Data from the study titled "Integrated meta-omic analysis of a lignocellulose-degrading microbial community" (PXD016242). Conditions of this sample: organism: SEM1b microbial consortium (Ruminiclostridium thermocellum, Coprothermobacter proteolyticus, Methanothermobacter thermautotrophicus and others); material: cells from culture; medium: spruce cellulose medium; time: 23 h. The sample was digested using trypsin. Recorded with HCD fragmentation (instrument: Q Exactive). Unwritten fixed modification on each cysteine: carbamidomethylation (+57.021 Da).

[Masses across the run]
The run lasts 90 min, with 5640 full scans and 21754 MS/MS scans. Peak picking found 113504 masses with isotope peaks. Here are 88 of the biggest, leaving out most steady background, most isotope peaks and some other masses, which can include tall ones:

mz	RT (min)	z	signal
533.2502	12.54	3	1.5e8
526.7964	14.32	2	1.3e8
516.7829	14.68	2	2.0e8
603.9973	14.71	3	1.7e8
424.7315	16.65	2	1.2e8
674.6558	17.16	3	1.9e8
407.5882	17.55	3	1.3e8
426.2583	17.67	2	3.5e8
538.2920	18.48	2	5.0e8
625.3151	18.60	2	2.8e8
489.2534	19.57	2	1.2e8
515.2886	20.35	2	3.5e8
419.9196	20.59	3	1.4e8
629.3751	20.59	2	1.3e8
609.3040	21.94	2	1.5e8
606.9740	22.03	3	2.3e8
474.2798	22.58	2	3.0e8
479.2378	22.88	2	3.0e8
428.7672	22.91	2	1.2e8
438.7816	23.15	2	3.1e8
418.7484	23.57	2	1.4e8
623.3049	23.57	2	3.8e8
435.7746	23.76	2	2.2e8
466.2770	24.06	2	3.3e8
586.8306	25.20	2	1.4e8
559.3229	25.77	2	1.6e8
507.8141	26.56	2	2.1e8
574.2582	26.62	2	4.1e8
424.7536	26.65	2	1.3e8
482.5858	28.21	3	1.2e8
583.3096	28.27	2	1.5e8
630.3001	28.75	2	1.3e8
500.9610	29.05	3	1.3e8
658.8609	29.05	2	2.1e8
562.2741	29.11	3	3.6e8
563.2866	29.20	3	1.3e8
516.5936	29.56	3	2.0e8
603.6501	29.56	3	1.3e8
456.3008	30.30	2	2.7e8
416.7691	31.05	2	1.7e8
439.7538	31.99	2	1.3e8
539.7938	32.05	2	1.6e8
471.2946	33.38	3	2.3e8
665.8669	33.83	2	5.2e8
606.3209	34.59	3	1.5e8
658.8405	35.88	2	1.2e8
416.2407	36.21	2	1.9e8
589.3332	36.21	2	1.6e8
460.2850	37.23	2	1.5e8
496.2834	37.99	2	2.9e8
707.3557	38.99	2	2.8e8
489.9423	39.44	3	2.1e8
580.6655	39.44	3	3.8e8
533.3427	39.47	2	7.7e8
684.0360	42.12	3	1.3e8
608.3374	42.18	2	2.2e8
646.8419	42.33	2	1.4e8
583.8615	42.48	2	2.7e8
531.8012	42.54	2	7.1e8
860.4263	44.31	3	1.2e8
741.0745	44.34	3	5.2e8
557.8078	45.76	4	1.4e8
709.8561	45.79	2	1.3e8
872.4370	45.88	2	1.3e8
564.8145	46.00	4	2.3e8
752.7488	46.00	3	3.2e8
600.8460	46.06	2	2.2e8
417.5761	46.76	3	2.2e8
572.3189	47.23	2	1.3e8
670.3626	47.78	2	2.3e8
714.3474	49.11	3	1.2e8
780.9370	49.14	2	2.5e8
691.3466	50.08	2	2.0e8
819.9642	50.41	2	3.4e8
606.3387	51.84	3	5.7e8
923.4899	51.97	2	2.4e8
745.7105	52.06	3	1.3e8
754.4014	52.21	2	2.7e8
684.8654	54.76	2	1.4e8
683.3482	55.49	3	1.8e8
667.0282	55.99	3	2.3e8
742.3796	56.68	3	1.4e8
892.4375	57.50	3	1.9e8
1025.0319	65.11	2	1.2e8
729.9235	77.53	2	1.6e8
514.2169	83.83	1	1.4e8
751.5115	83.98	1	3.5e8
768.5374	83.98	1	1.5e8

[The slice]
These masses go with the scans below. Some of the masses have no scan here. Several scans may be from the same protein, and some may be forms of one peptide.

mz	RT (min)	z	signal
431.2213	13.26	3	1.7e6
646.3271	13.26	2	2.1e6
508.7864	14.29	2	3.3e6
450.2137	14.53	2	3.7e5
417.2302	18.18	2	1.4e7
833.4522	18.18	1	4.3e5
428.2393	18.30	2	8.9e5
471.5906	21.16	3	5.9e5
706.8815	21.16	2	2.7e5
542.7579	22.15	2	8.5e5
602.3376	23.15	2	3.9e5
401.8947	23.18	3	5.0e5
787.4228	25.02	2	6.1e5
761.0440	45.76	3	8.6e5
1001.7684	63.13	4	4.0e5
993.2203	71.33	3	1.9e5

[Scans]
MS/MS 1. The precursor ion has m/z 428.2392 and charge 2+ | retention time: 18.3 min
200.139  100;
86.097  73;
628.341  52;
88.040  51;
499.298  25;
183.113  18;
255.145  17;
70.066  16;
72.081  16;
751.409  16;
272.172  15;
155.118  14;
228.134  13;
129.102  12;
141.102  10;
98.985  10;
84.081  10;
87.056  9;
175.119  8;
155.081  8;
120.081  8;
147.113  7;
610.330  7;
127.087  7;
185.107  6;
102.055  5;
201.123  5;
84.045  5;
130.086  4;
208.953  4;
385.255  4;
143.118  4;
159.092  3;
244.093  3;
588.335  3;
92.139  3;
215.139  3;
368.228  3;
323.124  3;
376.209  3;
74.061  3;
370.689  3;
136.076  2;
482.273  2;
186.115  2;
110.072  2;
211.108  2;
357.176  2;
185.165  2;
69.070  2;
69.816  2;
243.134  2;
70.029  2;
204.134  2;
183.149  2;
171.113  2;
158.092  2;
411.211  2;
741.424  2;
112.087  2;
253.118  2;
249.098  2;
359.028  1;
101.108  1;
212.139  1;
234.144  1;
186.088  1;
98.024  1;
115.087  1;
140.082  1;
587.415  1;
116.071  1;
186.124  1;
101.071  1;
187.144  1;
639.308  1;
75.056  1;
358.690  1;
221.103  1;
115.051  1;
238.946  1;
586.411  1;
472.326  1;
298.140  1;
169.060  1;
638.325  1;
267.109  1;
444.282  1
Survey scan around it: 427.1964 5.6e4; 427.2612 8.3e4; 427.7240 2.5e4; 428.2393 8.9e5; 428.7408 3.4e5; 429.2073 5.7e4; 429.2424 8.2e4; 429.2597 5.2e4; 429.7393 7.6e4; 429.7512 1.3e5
Candidate peptides:
1) NIENLPR - 0.99
Source protein: Tryptophan synthase beta chain 2 (trpB2, O27520, Methanothermobacter thermautotrophicus)
Matched peaks: 200.14 a2+ | 86.10 immonium L/I | 628.34 y5+ | 499.30 y4+ | 255.15 y2-NH3+ | 70.07 immonium P | 272.17 y2+ | 228.13 b2+ | 87.06 a1+ | 175.12 y1+ | 610.33 y5-H2O+ | 102.06 immonium E | 84.05 immonium E-H2O | 385.26 y3+ | 244.09 EN internal | 215.14 IE-CO internal | 368.23 y3-NH3+ | 482.27 y4-NH3+ | 211.11 b2-NH3+ | 357.18 b3+ | 243.13 IE internal | 158.09 y1-NH3+ | 741.42 y6+ | 112.09 immonium R-NH3

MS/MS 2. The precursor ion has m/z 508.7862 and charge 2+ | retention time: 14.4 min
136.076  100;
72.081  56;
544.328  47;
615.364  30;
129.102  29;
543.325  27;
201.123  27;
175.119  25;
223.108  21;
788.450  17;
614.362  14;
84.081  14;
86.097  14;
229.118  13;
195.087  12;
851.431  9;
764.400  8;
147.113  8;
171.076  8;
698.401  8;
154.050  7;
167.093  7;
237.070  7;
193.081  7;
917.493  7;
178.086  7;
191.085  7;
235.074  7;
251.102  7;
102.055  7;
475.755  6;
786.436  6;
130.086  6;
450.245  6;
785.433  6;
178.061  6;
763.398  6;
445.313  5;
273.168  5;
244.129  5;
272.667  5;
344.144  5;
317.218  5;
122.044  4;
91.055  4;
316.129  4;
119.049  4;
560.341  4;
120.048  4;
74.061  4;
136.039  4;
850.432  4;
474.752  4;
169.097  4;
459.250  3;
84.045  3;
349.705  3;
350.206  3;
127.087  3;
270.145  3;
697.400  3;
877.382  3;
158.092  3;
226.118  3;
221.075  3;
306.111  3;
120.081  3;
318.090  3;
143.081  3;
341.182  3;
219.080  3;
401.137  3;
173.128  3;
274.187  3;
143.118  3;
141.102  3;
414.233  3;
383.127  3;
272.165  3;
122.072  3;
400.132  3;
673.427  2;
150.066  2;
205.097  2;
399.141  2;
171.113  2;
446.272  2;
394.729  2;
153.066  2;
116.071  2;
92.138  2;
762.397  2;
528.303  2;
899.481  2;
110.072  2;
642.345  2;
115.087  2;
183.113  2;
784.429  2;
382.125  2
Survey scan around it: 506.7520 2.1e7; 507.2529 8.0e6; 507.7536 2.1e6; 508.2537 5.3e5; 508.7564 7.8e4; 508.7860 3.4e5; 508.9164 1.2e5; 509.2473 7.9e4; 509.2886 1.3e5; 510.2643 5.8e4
Candidate peptides:
1) VEDIDKGIK - 0.99
Source protein: Aminotransferase, class I (COPRO5265_0556, B5Y814, Coprothermobacter proteolyticus)
Matched peaks: 72.08 immonium V | 129.10 y1-H2O+ | 201.12 a2+ | 788.45 y7+ | 84.08 immonium K-NH3 | 86.10 immonium L/I | 229.12 b2+ | 147.11 y1+ | 917.49 y8+ | 102.06 immonium E | 130.09 y1-NH3+ | 450.25 y8-H2O++ | 445.31 y4+ | 344.14 b3+ | 317.22 y3+ | 560.34 y5+ | 459.25 y8++ | 84.05 immonium E-H2O | 414.23 IDKG internal | 673.43 y6+ | 394.73 y7++ | 899.48 y8-H2O+

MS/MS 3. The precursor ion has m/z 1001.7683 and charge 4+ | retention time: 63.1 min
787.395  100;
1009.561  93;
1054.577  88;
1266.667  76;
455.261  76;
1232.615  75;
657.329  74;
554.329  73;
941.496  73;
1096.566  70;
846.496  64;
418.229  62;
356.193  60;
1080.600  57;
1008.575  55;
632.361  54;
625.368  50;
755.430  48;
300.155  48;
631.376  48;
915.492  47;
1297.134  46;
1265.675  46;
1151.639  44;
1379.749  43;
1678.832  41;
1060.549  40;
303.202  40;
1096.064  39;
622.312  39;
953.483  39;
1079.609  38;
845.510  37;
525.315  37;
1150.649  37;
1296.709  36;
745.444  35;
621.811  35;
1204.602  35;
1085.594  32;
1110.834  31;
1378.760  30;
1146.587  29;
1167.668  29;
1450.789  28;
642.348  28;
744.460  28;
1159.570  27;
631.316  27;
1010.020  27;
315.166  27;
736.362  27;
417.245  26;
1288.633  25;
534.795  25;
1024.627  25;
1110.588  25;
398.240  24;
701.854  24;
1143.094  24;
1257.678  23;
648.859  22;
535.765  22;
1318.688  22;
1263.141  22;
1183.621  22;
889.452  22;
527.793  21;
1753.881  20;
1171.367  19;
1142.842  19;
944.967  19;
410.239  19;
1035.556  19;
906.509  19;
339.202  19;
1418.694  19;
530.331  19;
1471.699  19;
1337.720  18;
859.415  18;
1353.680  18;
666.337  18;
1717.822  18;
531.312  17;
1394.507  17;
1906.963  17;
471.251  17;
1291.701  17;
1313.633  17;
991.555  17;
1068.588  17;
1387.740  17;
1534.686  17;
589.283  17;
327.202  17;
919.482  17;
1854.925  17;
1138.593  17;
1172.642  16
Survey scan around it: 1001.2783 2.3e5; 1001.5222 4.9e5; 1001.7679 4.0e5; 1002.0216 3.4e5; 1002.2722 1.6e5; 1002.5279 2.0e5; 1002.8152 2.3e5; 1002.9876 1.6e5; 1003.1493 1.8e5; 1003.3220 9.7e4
Candidate peptides:
1) VGEDKLIGEIIELEGDTATIQVYEETAGIKPGETVER picked at isotope +2 - 0.99
Source protein: A-type ATP synthase subunit A (atpA, O27036, Methanothermobacter thermautotrophicus)
Matched peaks: 787.40 y7+ | 1054.58 b10+ | 1232.62 y23++ | 941.50 b9+ | 1096.57 y20++ 13C | 755.43 b7+ | 300.16 IGE internal | 915.49 y8+ | 1297.13 y24++ | 1678.83 y15+ | 1060.55 y19++ | 1096.06 y20++ | 953.48 y17++ | 1296.71 b12+ | 1085.59 y10+ | 1146.59 y21++ | 1167.67 b11+ | 642.35 b6+ | 1010.02 y18++ | 1288.63 y24-NH3++ | 1257.68 y12+ | 648.86 b12++ | 889.45 y16++ | 527.79 b10++ | 944.97 y17-NH3++ | 1353.68 y25++ | 471.25 b9++

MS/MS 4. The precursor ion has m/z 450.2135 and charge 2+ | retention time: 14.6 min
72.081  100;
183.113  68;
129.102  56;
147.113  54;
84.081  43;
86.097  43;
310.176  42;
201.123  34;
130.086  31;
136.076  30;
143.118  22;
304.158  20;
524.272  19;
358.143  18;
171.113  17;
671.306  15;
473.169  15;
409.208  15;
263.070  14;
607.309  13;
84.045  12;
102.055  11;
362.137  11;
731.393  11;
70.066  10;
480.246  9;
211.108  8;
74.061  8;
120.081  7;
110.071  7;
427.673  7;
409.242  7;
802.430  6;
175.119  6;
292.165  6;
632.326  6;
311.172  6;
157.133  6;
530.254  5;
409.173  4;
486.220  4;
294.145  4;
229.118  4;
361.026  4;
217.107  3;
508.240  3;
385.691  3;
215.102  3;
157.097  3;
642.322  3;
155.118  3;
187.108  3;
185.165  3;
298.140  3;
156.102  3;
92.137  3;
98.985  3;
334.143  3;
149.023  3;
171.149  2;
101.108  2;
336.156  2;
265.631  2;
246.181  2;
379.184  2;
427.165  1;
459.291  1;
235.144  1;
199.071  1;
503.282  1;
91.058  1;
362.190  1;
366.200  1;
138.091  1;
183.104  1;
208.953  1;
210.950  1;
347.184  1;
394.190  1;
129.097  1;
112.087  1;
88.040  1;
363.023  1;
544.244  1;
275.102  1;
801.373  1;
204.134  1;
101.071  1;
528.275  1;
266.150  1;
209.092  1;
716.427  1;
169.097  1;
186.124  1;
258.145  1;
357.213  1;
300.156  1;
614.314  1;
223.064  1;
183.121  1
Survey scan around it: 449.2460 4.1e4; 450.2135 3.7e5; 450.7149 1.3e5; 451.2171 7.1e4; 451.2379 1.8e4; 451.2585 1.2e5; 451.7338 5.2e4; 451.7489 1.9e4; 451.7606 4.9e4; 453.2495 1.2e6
Candidate peptides:
1) EVM[+15.9949]DVYK - 0.99
Source protein: Tryptophan synthase beta chain 2 (trpB2, O27520, Methanothermobacter thermautotrophicus)
Matched peaks: 72.08 immonium V | 129.10 y1-H2O+ | 147.11 y1+ | 84.08 immonium K-NH3 | 310.18 y2+ | 201.12 a2+ | 130.09 y1-NH3+ | 136.08 immonium Y | 304.16 y5-CH4SO++ | 524.27 y4+ | 358.14 b3-H2O+ | 671.31 y5+ | 473.17 b4-H2O+ | 263.07 M[+15.9949]D internal | 607.31 y5-CH4SO+ | 84.05 immonium E-H2O | 102.06 a1+ | 362.14 VM[+15.9949]D internal | 211.11 b2-H2O+ | 409.24 y3+ | 292.17 y2-H2O+ | 229.12 b2+ | 385.69 y6++ | 215.10 DV internal | 187.11 DV-CO internal | 101.11 immonium K | 336.16 y5++ | 88.04 immonium D

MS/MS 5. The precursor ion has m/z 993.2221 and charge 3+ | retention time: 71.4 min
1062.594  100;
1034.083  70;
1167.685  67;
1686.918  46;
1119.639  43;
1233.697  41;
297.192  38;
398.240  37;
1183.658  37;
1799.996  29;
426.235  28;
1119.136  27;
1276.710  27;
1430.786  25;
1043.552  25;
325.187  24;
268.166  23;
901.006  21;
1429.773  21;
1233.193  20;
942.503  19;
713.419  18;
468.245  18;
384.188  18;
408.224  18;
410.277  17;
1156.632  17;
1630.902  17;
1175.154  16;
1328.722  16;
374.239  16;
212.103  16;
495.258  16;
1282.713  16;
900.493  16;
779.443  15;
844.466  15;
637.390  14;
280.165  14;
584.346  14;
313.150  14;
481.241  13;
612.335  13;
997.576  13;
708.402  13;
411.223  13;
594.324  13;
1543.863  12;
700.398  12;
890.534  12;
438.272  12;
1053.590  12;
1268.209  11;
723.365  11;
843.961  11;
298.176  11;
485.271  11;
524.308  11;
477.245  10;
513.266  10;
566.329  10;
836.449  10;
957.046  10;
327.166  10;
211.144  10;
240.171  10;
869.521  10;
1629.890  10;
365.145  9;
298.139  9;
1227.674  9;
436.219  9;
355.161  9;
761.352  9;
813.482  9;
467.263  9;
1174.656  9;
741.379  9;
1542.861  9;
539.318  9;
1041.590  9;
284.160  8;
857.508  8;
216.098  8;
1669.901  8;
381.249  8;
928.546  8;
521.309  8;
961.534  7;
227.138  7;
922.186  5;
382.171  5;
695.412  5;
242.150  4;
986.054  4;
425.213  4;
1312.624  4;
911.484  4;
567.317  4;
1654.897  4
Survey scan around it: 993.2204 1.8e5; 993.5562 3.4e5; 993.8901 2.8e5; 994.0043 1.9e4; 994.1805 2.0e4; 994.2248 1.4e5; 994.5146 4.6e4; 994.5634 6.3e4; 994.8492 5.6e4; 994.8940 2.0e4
Candidate peptides:
1) TGGPLSVELGPGILGSIFDGIQRPLENIK - 0.99
Source protein: A-type ATP synthase subunit A (atpA, O27036, Methanothermobacter thermautotrophicus)
Matched peaks: 1062.59 y20++ | 1034.08 y19++ | 1167.69 y10+ | 1686.92 y15+ | 1119.64 y21++ 13C | 1233.70 y23++ 13C | 398.24 a5+ | 1183.66 y22++ | 1800.00 y16+ | 426.24 b5+ | 1119.14 y21++ | 1276.71 y24++ | 1430.79 y12+ 13C | 325.19 GGPL internal | 268.17 GPL internal | 1429.77 y12+ | 1233.19 y23++ | 713.42 y6+ | 408.22 b5-H2O+ | 1630.90 y14+ 13C | 1175.15 y22-NH3++ | 374.24 y3+ | 212.10 GGP internal | 495.26 b6-H2O+ | 1282.71 y11+ | 844.47 y15++ 13C | 280.17 PLS-H2O internal | 584.35 y10++ | 313.15 b4+ | 612.34 b7+ | 997.58 y8+ | 594.32 b7-H2O+ | 1543.86 y13+ 13C | 438.27 PGILG internal | 1053.59 y20-H2O++ | 723.37 b8-H2O+ | 843.96 y15++ | 298.18 PLS internal | 485.27 y4-H2O+ | 513.27 b6+ | 836.45 b9-H2O+ | 957.05 y17++ | 211.14 PL internal | 869.52 y7+ | 1629.89 y14+ | 1174.66 y22-H2O++ | 741.38 b8+ | 1542.86 y13+ | 216.10 b3+ | 1669.90 y15-NH3+ | 381.25 PGIL internal | 695.41 y6-H2O+ | 242.15 IQ internal | 911.48 b10+ | 567.32 PLENI internal

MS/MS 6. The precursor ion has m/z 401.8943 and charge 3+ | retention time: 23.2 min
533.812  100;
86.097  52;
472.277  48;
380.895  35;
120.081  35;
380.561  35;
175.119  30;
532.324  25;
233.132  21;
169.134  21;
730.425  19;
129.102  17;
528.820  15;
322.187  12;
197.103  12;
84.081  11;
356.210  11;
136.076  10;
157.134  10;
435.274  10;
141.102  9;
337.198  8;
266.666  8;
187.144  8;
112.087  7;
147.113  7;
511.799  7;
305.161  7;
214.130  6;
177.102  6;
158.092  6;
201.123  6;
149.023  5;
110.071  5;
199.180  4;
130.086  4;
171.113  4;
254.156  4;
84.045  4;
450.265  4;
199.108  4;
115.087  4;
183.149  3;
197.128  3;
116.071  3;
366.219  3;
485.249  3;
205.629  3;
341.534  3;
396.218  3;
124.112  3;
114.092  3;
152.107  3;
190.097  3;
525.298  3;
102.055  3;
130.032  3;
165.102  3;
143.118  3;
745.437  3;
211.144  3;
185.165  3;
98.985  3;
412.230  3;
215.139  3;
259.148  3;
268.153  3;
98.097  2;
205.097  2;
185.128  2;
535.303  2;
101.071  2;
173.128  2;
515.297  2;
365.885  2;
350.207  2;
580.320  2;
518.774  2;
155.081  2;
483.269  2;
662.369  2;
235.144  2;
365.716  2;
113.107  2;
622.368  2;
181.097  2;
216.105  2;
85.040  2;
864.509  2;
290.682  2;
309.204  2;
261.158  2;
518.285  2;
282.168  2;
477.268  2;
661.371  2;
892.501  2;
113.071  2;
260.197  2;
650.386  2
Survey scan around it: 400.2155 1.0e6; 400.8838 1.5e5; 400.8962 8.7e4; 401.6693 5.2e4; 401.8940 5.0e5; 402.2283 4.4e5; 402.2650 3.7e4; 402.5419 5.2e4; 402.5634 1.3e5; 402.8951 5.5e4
Candidate peptides:
1) M[+15.9949]IGRPTPLFR - 0.99
Source protein: Tryptophan synthase beta chain 2 (trpB2, O27520, Methanothermobacter thermautotrophicus)
Matched peaks: 86.10 immonium L/I | 472.28 y8++ | 380.90 parent-CH4SO+++ 13C | 120.08 immonium F | 380.56 parent-CH4SO+++ | 175.12 y1+ | 532.32 y4+ | 233.13 a2+ | 730.43 y6+ | 528.82 y9++ | 322.19 y2+ | 435.27 y3+ | 266.67 y4++ | 112.09 immonium R-NH3 | 305.16 y2-NH3+ | 158.09 y1-NH3+ | 197.13 b2-CH4SO+ | 396.22 parent-NH3+++ | 412.23 GRPT internal | 515.30 y4-NH3+ | 365.72 y6++

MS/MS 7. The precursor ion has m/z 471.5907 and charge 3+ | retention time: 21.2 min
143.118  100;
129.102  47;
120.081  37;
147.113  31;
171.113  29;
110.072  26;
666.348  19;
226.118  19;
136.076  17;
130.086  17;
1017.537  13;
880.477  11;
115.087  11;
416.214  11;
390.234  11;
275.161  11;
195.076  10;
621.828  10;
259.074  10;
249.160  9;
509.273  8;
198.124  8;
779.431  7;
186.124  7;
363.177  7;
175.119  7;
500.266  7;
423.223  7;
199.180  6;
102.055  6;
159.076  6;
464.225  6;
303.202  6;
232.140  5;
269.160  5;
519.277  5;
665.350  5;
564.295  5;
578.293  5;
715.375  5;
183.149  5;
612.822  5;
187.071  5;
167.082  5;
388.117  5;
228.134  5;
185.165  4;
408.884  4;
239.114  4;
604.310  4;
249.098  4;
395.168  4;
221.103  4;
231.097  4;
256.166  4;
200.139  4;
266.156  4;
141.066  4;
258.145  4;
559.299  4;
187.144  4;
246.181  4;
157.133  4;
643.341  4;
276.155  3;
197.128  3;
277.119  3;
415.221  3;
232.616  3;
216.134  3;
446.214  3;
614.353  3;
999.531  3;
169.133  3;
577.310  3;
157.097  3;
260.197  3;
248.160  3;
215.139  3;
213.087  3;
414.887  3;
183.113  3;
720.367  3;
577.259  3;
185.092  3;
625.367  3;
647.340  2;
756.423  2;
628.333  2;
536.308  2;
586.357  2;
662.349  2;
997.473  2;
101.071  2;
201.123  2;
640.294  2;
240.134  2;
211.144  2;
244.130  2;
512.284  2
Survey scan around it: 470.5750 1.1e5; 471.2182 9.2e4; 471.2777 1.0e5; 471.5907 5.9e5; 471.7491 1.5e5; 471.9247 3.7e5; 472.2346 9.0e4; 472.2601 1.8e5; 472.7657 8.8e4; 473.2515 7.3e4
Candidate peptides:
1) AVPQHTIFESGVK - 0.99
Source protein: Tryptophan synthase beta chain 2 (trpB2, O27520, Methanothermobacter thermautotrophicus)
Matched peaks: 143.12 a2+ | 129.10 y1-H2O+ | 120.08 immonium F | 147.11 y1+ | 171.11 b2+ | 110.07 immonium H | 666.35 y6+ | 226.12 PQ internal | 130.09 y1-NH3+ | 1017.54 y9+ | 880.48 y8+ | 390.23 y4+ | 621.83 y11++ | 509.27 y9++ | 198.12 PQ-CO internal | 779.43 y7+ | 363.18 PQH internal | 500.27 y9-H2O++ | 102.06 immonium E | 464.23 PQHT internal | 303.20 y3+ | 519.28 y5+ | 564.30 y10-H2O++ | 612.82 y11-H2O++ | 239.11 HT internal | 221.10 HT-H2O internal | 187.14 TI-CO internal | 246.18 y2+ | 197.13 VP internal | 277.12 FE internal | 415.22 y11+++ 13C | 999.53 y9-H2O+ | 169.13 VP-CO internal | 577.31 PQHTI internal | 157.10 GV internal | 215.14 TI internal | 414.89 y11+++ | 101.07 immonium Q | 244.13 SGV internal

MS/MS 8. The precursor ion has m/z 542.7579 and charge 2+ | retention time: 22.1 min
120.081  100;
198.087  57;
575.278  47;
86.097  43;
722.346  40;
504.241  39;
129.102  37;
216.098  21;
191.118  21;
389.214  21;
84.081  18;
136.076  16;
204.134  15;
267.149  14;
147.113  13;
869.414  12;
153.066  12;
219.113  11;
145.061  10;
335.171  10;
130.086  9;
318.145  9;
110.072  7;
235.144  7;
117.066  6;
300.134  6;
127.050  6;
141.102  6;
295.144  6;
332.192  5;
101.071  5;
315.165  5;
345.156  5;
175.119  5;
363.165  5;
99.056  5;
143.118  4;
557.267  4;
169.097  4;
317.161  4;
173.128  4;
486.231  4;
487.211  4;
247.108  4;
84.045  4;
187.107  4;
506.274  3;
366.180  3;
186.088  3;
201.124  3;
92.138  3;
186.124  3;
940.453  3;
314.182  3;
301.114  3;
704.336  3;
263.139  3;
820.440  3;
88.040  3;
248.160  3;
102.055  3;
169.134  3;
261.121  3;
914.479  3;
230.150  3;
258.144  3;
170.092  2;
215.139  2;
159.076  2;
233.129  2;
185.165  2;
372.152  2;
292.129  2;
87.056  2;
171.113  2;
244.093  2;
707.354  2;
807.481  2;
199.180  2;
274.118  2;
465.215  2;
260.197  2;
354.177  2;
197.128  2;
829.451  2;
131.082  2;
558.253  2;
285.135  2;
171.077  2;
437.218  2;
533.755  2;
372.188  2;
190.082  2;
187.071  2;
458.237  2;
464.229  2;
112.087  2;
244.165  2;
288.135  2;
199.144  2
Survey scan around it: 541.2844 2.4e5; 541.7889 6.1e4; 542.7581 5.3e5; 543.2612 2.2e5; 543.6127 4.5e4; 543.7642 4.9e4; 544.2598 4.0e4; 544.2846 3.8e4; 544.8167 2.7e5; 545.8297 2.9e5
Candidate peptides:
1) GSAFFADGQGK - 0.99
Source protein: Aminotransferase, class I (COPRO5265_0556, B5Y814, Coprothermobacter proteolyticus)
Matched peaks: 120.08 immonium F | 198.09 b3-H2O+ | 575.28 y6+ | 722.35 y7+ | 504.24 y5+ | 129.10 y1-H2O+ | 216.10 b3+ | 191.12 AF-CO internal | 389.21 y4+ | 84.08 immonium K-NH3 | 204.13 y2+ | 267.15 FF-CO internal | 147.11 y1+ | 869.41 y8+ | 219.11 AF internal | 145.06 b2+ | 335.17 a4+ | 130.09 y1-NH3+ | 117.07 a2+ | 127.05 b2-H2O+ | 295.14 FF internal | 332.19 y3+ | 101.07 immonium Q | 315.17 y3-NH3+ | 345.16 b4-H2O+ | 363.17 b4+ | 557.27 y6-H2O+ | 486.23 y5-H2O+ | 487.21 y5-NH3+ | 84.05 immonium Q-NH3 | 187.11 y2-NH3+ | 366.18 AFF internal | 186.09 GQ internal | 186.12 y2-H2O+ | 940.45 y9+ | 314.18 y3-H2O+ | 301.11 DGQ internal | 704.34 y7-H2O+ | 88.04 immonium D | 159.08 SA internal | 372.15 ADGQ internal | 244.09 ADG internal | 131.08 SA-CO internal | 558.25 y6-NH3+ | 437.22 AFFA internal | 533.76 parent-H2O++ | 372.19 y4-NH3+ | 187.07 AD internal

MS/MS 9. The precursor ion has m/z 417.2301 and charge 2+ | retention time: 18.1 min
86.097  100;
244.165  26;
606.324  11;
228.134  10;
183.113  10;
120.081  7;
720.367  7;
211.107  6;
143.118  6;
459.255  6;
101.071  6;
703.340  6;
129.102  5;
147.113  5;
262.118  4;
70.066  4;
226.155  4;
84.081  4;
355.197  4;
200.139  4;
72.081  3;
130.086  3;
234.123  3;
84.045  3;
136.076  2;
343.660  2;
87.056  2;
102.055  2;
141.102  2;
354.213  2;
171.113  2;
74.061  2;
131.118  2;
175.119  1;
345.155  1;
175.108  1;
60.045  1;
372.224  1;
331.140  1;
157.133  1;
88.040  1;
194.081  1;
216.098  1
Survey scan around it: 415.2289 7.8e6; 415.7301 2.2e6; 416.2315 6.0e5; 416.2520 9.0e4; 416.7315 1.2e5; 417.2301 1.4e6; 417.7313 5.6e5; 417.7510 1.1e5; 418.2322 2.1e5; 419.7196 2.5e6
Candidate peptides:
1) LNFSQPK - 0.99
Source protein: Aminotransferase, class I (COPRO5265_0556, B5Y814, Coprothermobacter proteolyticus)
Matched peaks: 86.10 immonium L/I | 244.17 y2+ | 606.32 y5+ | 228.13 b2+ | 120.08 immonium F | 720.37 y6+ | 211.11 b2-NH3+ | 459.26 y4+ | 101.07 immonium Q | 703.34 y6-NH3+ | 129.10 y1-H2O+ | 147.11 y1+ | 262.12 NF internal | 70.07 immonium P | 226.16 y2-H2O+ | 84.08 immonium K-NH3 | 355.20 y3-NH3+ | 200.14 a2+ | 130.09 y1-NH3+ | 234.12 NF-CO internal | 84.05 immonium Q-NH3 | 87.06 immonium N | 354.21 y3-H2O+ | 60.05 immonium S | 372.22 y3+ | 216.10 SQ internal

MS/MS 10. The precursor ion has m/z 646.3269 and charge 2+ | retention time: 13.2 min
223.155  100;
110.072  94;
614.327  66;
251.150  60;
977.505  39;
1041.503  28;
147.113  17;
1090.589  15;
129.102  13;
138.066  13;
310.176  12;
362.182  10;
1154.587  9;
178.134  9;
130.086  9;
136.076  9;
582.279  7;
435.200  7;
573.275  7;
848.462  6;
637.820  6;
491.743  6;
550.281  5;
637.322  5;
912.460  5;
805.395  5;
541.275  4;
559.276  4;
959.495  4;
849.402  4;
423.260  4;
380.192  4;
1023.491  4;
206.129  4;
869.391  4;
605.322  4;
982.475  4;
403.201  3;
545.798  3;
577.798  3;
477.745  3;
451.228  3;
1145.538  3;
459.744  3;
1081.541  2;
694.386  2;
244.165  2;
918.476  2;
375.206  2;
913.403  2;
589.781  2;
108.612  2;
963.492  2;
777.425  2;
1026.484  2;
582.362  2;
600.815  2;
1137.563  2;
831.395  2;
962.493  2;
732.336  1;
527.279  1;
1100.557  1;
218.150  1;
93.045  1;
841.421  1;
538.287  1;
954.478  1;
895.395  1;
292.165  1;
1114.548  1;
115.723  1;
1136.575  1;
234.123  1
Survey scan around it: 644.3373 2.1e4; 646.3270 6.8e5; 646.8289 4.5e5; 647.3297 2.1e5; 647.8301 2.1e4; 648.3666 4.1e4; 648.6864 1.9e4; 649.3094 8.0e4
Candidate peptides:
1) HIEAM[+15.9949]RDIYK - 0.99
Source protein: Aminotransferase, class I (COPRO5265_0556, B5Y814, Coprothermobacter proteolyticus)
Matched peaks: 223.16 a2+ | 110.07 immonium H | 614.33 parent-CH4SO++ | 251.15 b2+ | 977.51 y8-CH4SO+ | 1041.50 y8+ | 147.11 y1+ | 1090.59 y9-CH4SO+ | 129.10 y1-H2O+ | 310.18 y2+ | 362.18 b3-H2O+ | 1154.59 y9+ | 130.09 y1-NH3+ | 136.08 immonium Y | 435.20 b7++ | 573.28 b9++ | 848.46 y7-CH4SO+ | 637.82 parent-H2O++ 13C | 491.74 b8++ | 637.32 parent-H2O++ | 912.46 y7+ | 805.40 b7-CH4SO+ | 423.26 y3+ | 380.19 b3+ | 1023.49 y8-H2O+ | 869.39 b7+ | 982.48 b8+ | 545.80 y9-CH4SO++ | 577.80 y9++ | 451.23 b4+ | 1145.54 b9+ | 1081.54 b9-CH4SO+ | 694.39 y5+ | 918.48 b8-CH4SO+ | 777.43 y6-CH4SO+ | 1137.56 y9-NH3+ | 841.42 y6+ | 538.29 y4+ | 954.48 a8+ | 292.17 y2-H2O+ | 1136.58 y9-H2O+

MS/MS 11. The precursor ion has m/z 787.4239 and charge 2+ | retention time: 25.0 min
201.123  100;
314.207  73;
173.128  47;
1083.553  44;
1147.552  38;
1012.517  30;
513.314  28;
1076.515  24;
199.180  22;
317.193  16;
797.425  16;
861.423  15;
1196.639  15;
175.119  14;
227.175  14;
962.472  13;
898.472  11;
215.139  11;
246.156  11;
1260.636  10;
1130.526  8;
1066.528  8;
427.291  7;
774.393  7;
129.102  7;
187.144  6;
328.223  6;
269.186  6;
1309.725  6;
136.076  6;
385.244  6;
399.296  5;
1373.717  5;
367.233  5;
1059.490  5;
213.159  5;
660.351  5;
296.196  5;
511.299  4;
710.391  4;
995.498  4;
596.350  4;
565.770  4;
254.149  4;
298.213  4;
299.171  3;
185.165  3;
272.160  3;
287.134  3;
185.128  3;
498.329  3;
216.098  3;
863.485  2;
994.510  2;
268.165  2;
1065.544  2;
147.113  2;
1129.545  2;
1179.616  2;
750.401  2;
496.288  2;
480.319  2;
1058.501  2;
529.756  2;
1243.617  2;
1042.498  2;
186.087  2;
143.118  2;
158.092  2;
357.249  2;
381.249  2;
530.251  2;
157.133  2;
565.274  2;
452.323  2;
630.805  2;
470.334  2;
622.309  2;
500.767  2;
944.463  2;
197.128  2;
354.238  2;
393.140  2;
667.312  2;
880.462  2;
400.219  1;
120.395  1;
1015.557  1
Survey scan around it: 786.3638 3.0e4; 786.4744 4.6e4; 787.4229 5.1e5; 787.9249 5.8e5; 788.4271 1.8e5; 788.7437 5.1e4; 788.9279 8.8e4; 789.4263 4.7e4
Candidate peptides:
1) TVLIANTSNM[+15.9949]PVAAR - 0.99
Source protein: A-type ATP synthase subunit A (atpA, O27036, Methanothermobacter thermautotrophicus)
Matched peaks: 201.12 b2+ | 314.21 b3+ | 173.13 a2+ | 1083.55 y11-CH4SO+ | 1147.55 y11+ | 1012.52 y10-CH4SO+ | 513.31 y5+ | 1076.52 y10+ | 199.18 LI-CO internal | 317.19 y3+ | 797.43 y8-CH4SO+ | 861.42 y8+ | 1196.64 y12-CH4SO+ | 175.12 y1+ | 227.18 LI internal | 962.47 y9+ | 898.47 y9-CH4SO+ | 246.16 y2+ | 1260.64 y12+ | 1130.53 y11-NH3+ | 427.29 b4+ | 774.39 y7+ | 1309.73 y13-CH4SO+ | 399.30 a4+ | 1373.72 y13+ | 1059.49 y10-NH3+ | 213.16 VL internal | 660.35 y6+ | 296.20 b3-H2O+ | 710.39 y7-CH4SO+ | 596.35 y6-CH4SO+ | 565.77 y11-NH3++ | 298.21 LIA internal | 299.17 IAN internal | 185.17 VL-CO internal | 287.13 ANT internal | 185.13 IA internal | 498.33 b5+ | 216.10 NT internal | 268.17 PVA internal | 1129.55 y11-H2O+ | 496.29 y5-NH3+ | 480.32 b5-H2O+ | 1058.50 y10-H2O+ | 529.76 y10-H2O++ | 1243.62 y12-NH3+ | 186.09 AN internal | 158.09 y1-NH3+ | 530.25 y10-NH3++ | 157.13 IA-CO internal | 565.27 y11-H2O++ | 470.33 a5+ | 622.31 y12-NH3++ | 944.46 y9-H2O+ | 197.13 PV internal | 400.22 IANT internal

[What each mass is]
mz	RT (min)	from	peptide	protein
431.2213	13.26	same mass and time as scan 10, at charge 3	HIEAM[+15.9949]RDIYK	Aminotransferase, class I (B5Y814)
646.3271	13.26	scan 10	HIEAM[+15.9949]RDIYK	Aminotransferase, class I (B5Y814)
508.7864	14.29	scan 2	VEDIDKGIK	Aminotransferase, class I (B5Y814)
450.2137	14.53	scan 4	EVM[+15.9949]DVYK	trpB2
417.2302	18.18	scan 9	LNFSQPK	Aminotransferase, class I (B5Y814)
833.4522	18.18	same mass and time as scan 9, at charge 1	LNFSQPK	Aminotransferase, class I (B5Y814)
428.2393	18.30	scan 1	NIENLPR	trpB2
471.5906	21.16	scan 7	AVPQHTIFESGVK	trpB2
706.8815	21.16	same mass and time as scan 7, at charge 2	AVPQHTIFESGVK	trpB2
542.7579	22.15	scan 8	GSAFFADGQGK	Aminotransferase, class I (B5Y814)
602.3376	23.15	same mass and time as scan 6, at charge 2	M[+15.9949]IGRPTPLFR	trpB2
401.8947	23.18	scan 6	M[+15.9949]IGRPTPLFR	trpB2
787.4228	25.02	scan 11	TVLIANTSNM[+15.9949]PVAAR	atpA
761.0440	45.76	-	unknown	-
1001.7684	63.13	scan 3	VGEDKLIGEIIELEGDTATIQVYEETAGIKPGETVER picked at isotope +2	atpA
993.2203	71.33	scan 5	TGGPLSVELGPGILGSIFDGIQRPLENIK	atpA

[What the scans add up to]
- Scans 1, 4, 6 and 7: 4 peptides of Tryptophan synthase beta chain 2 (trpB2, O27520, Methanothermobacter thermautotrophicus). These scans cover residues 38-44, 66-82 and 358-370 of its 429 residues.
- Scans 2, 8, 9 and 10: 4 peptides of Aminotransferase, class I (COPRO5265_0556, B5Y814, Coprothermobacter proteolyticus). These scans cover residues 296-305, 363-373 and 378-393 of its 406 residues.
- Scans 3, 5 and 11: 3 peptides of A-type ATP synthase subunit A (atpA, O27036, Methanothermobacter thermautotrophicus). These scans cover residues 31-96 and 290-304 of its 584 residues.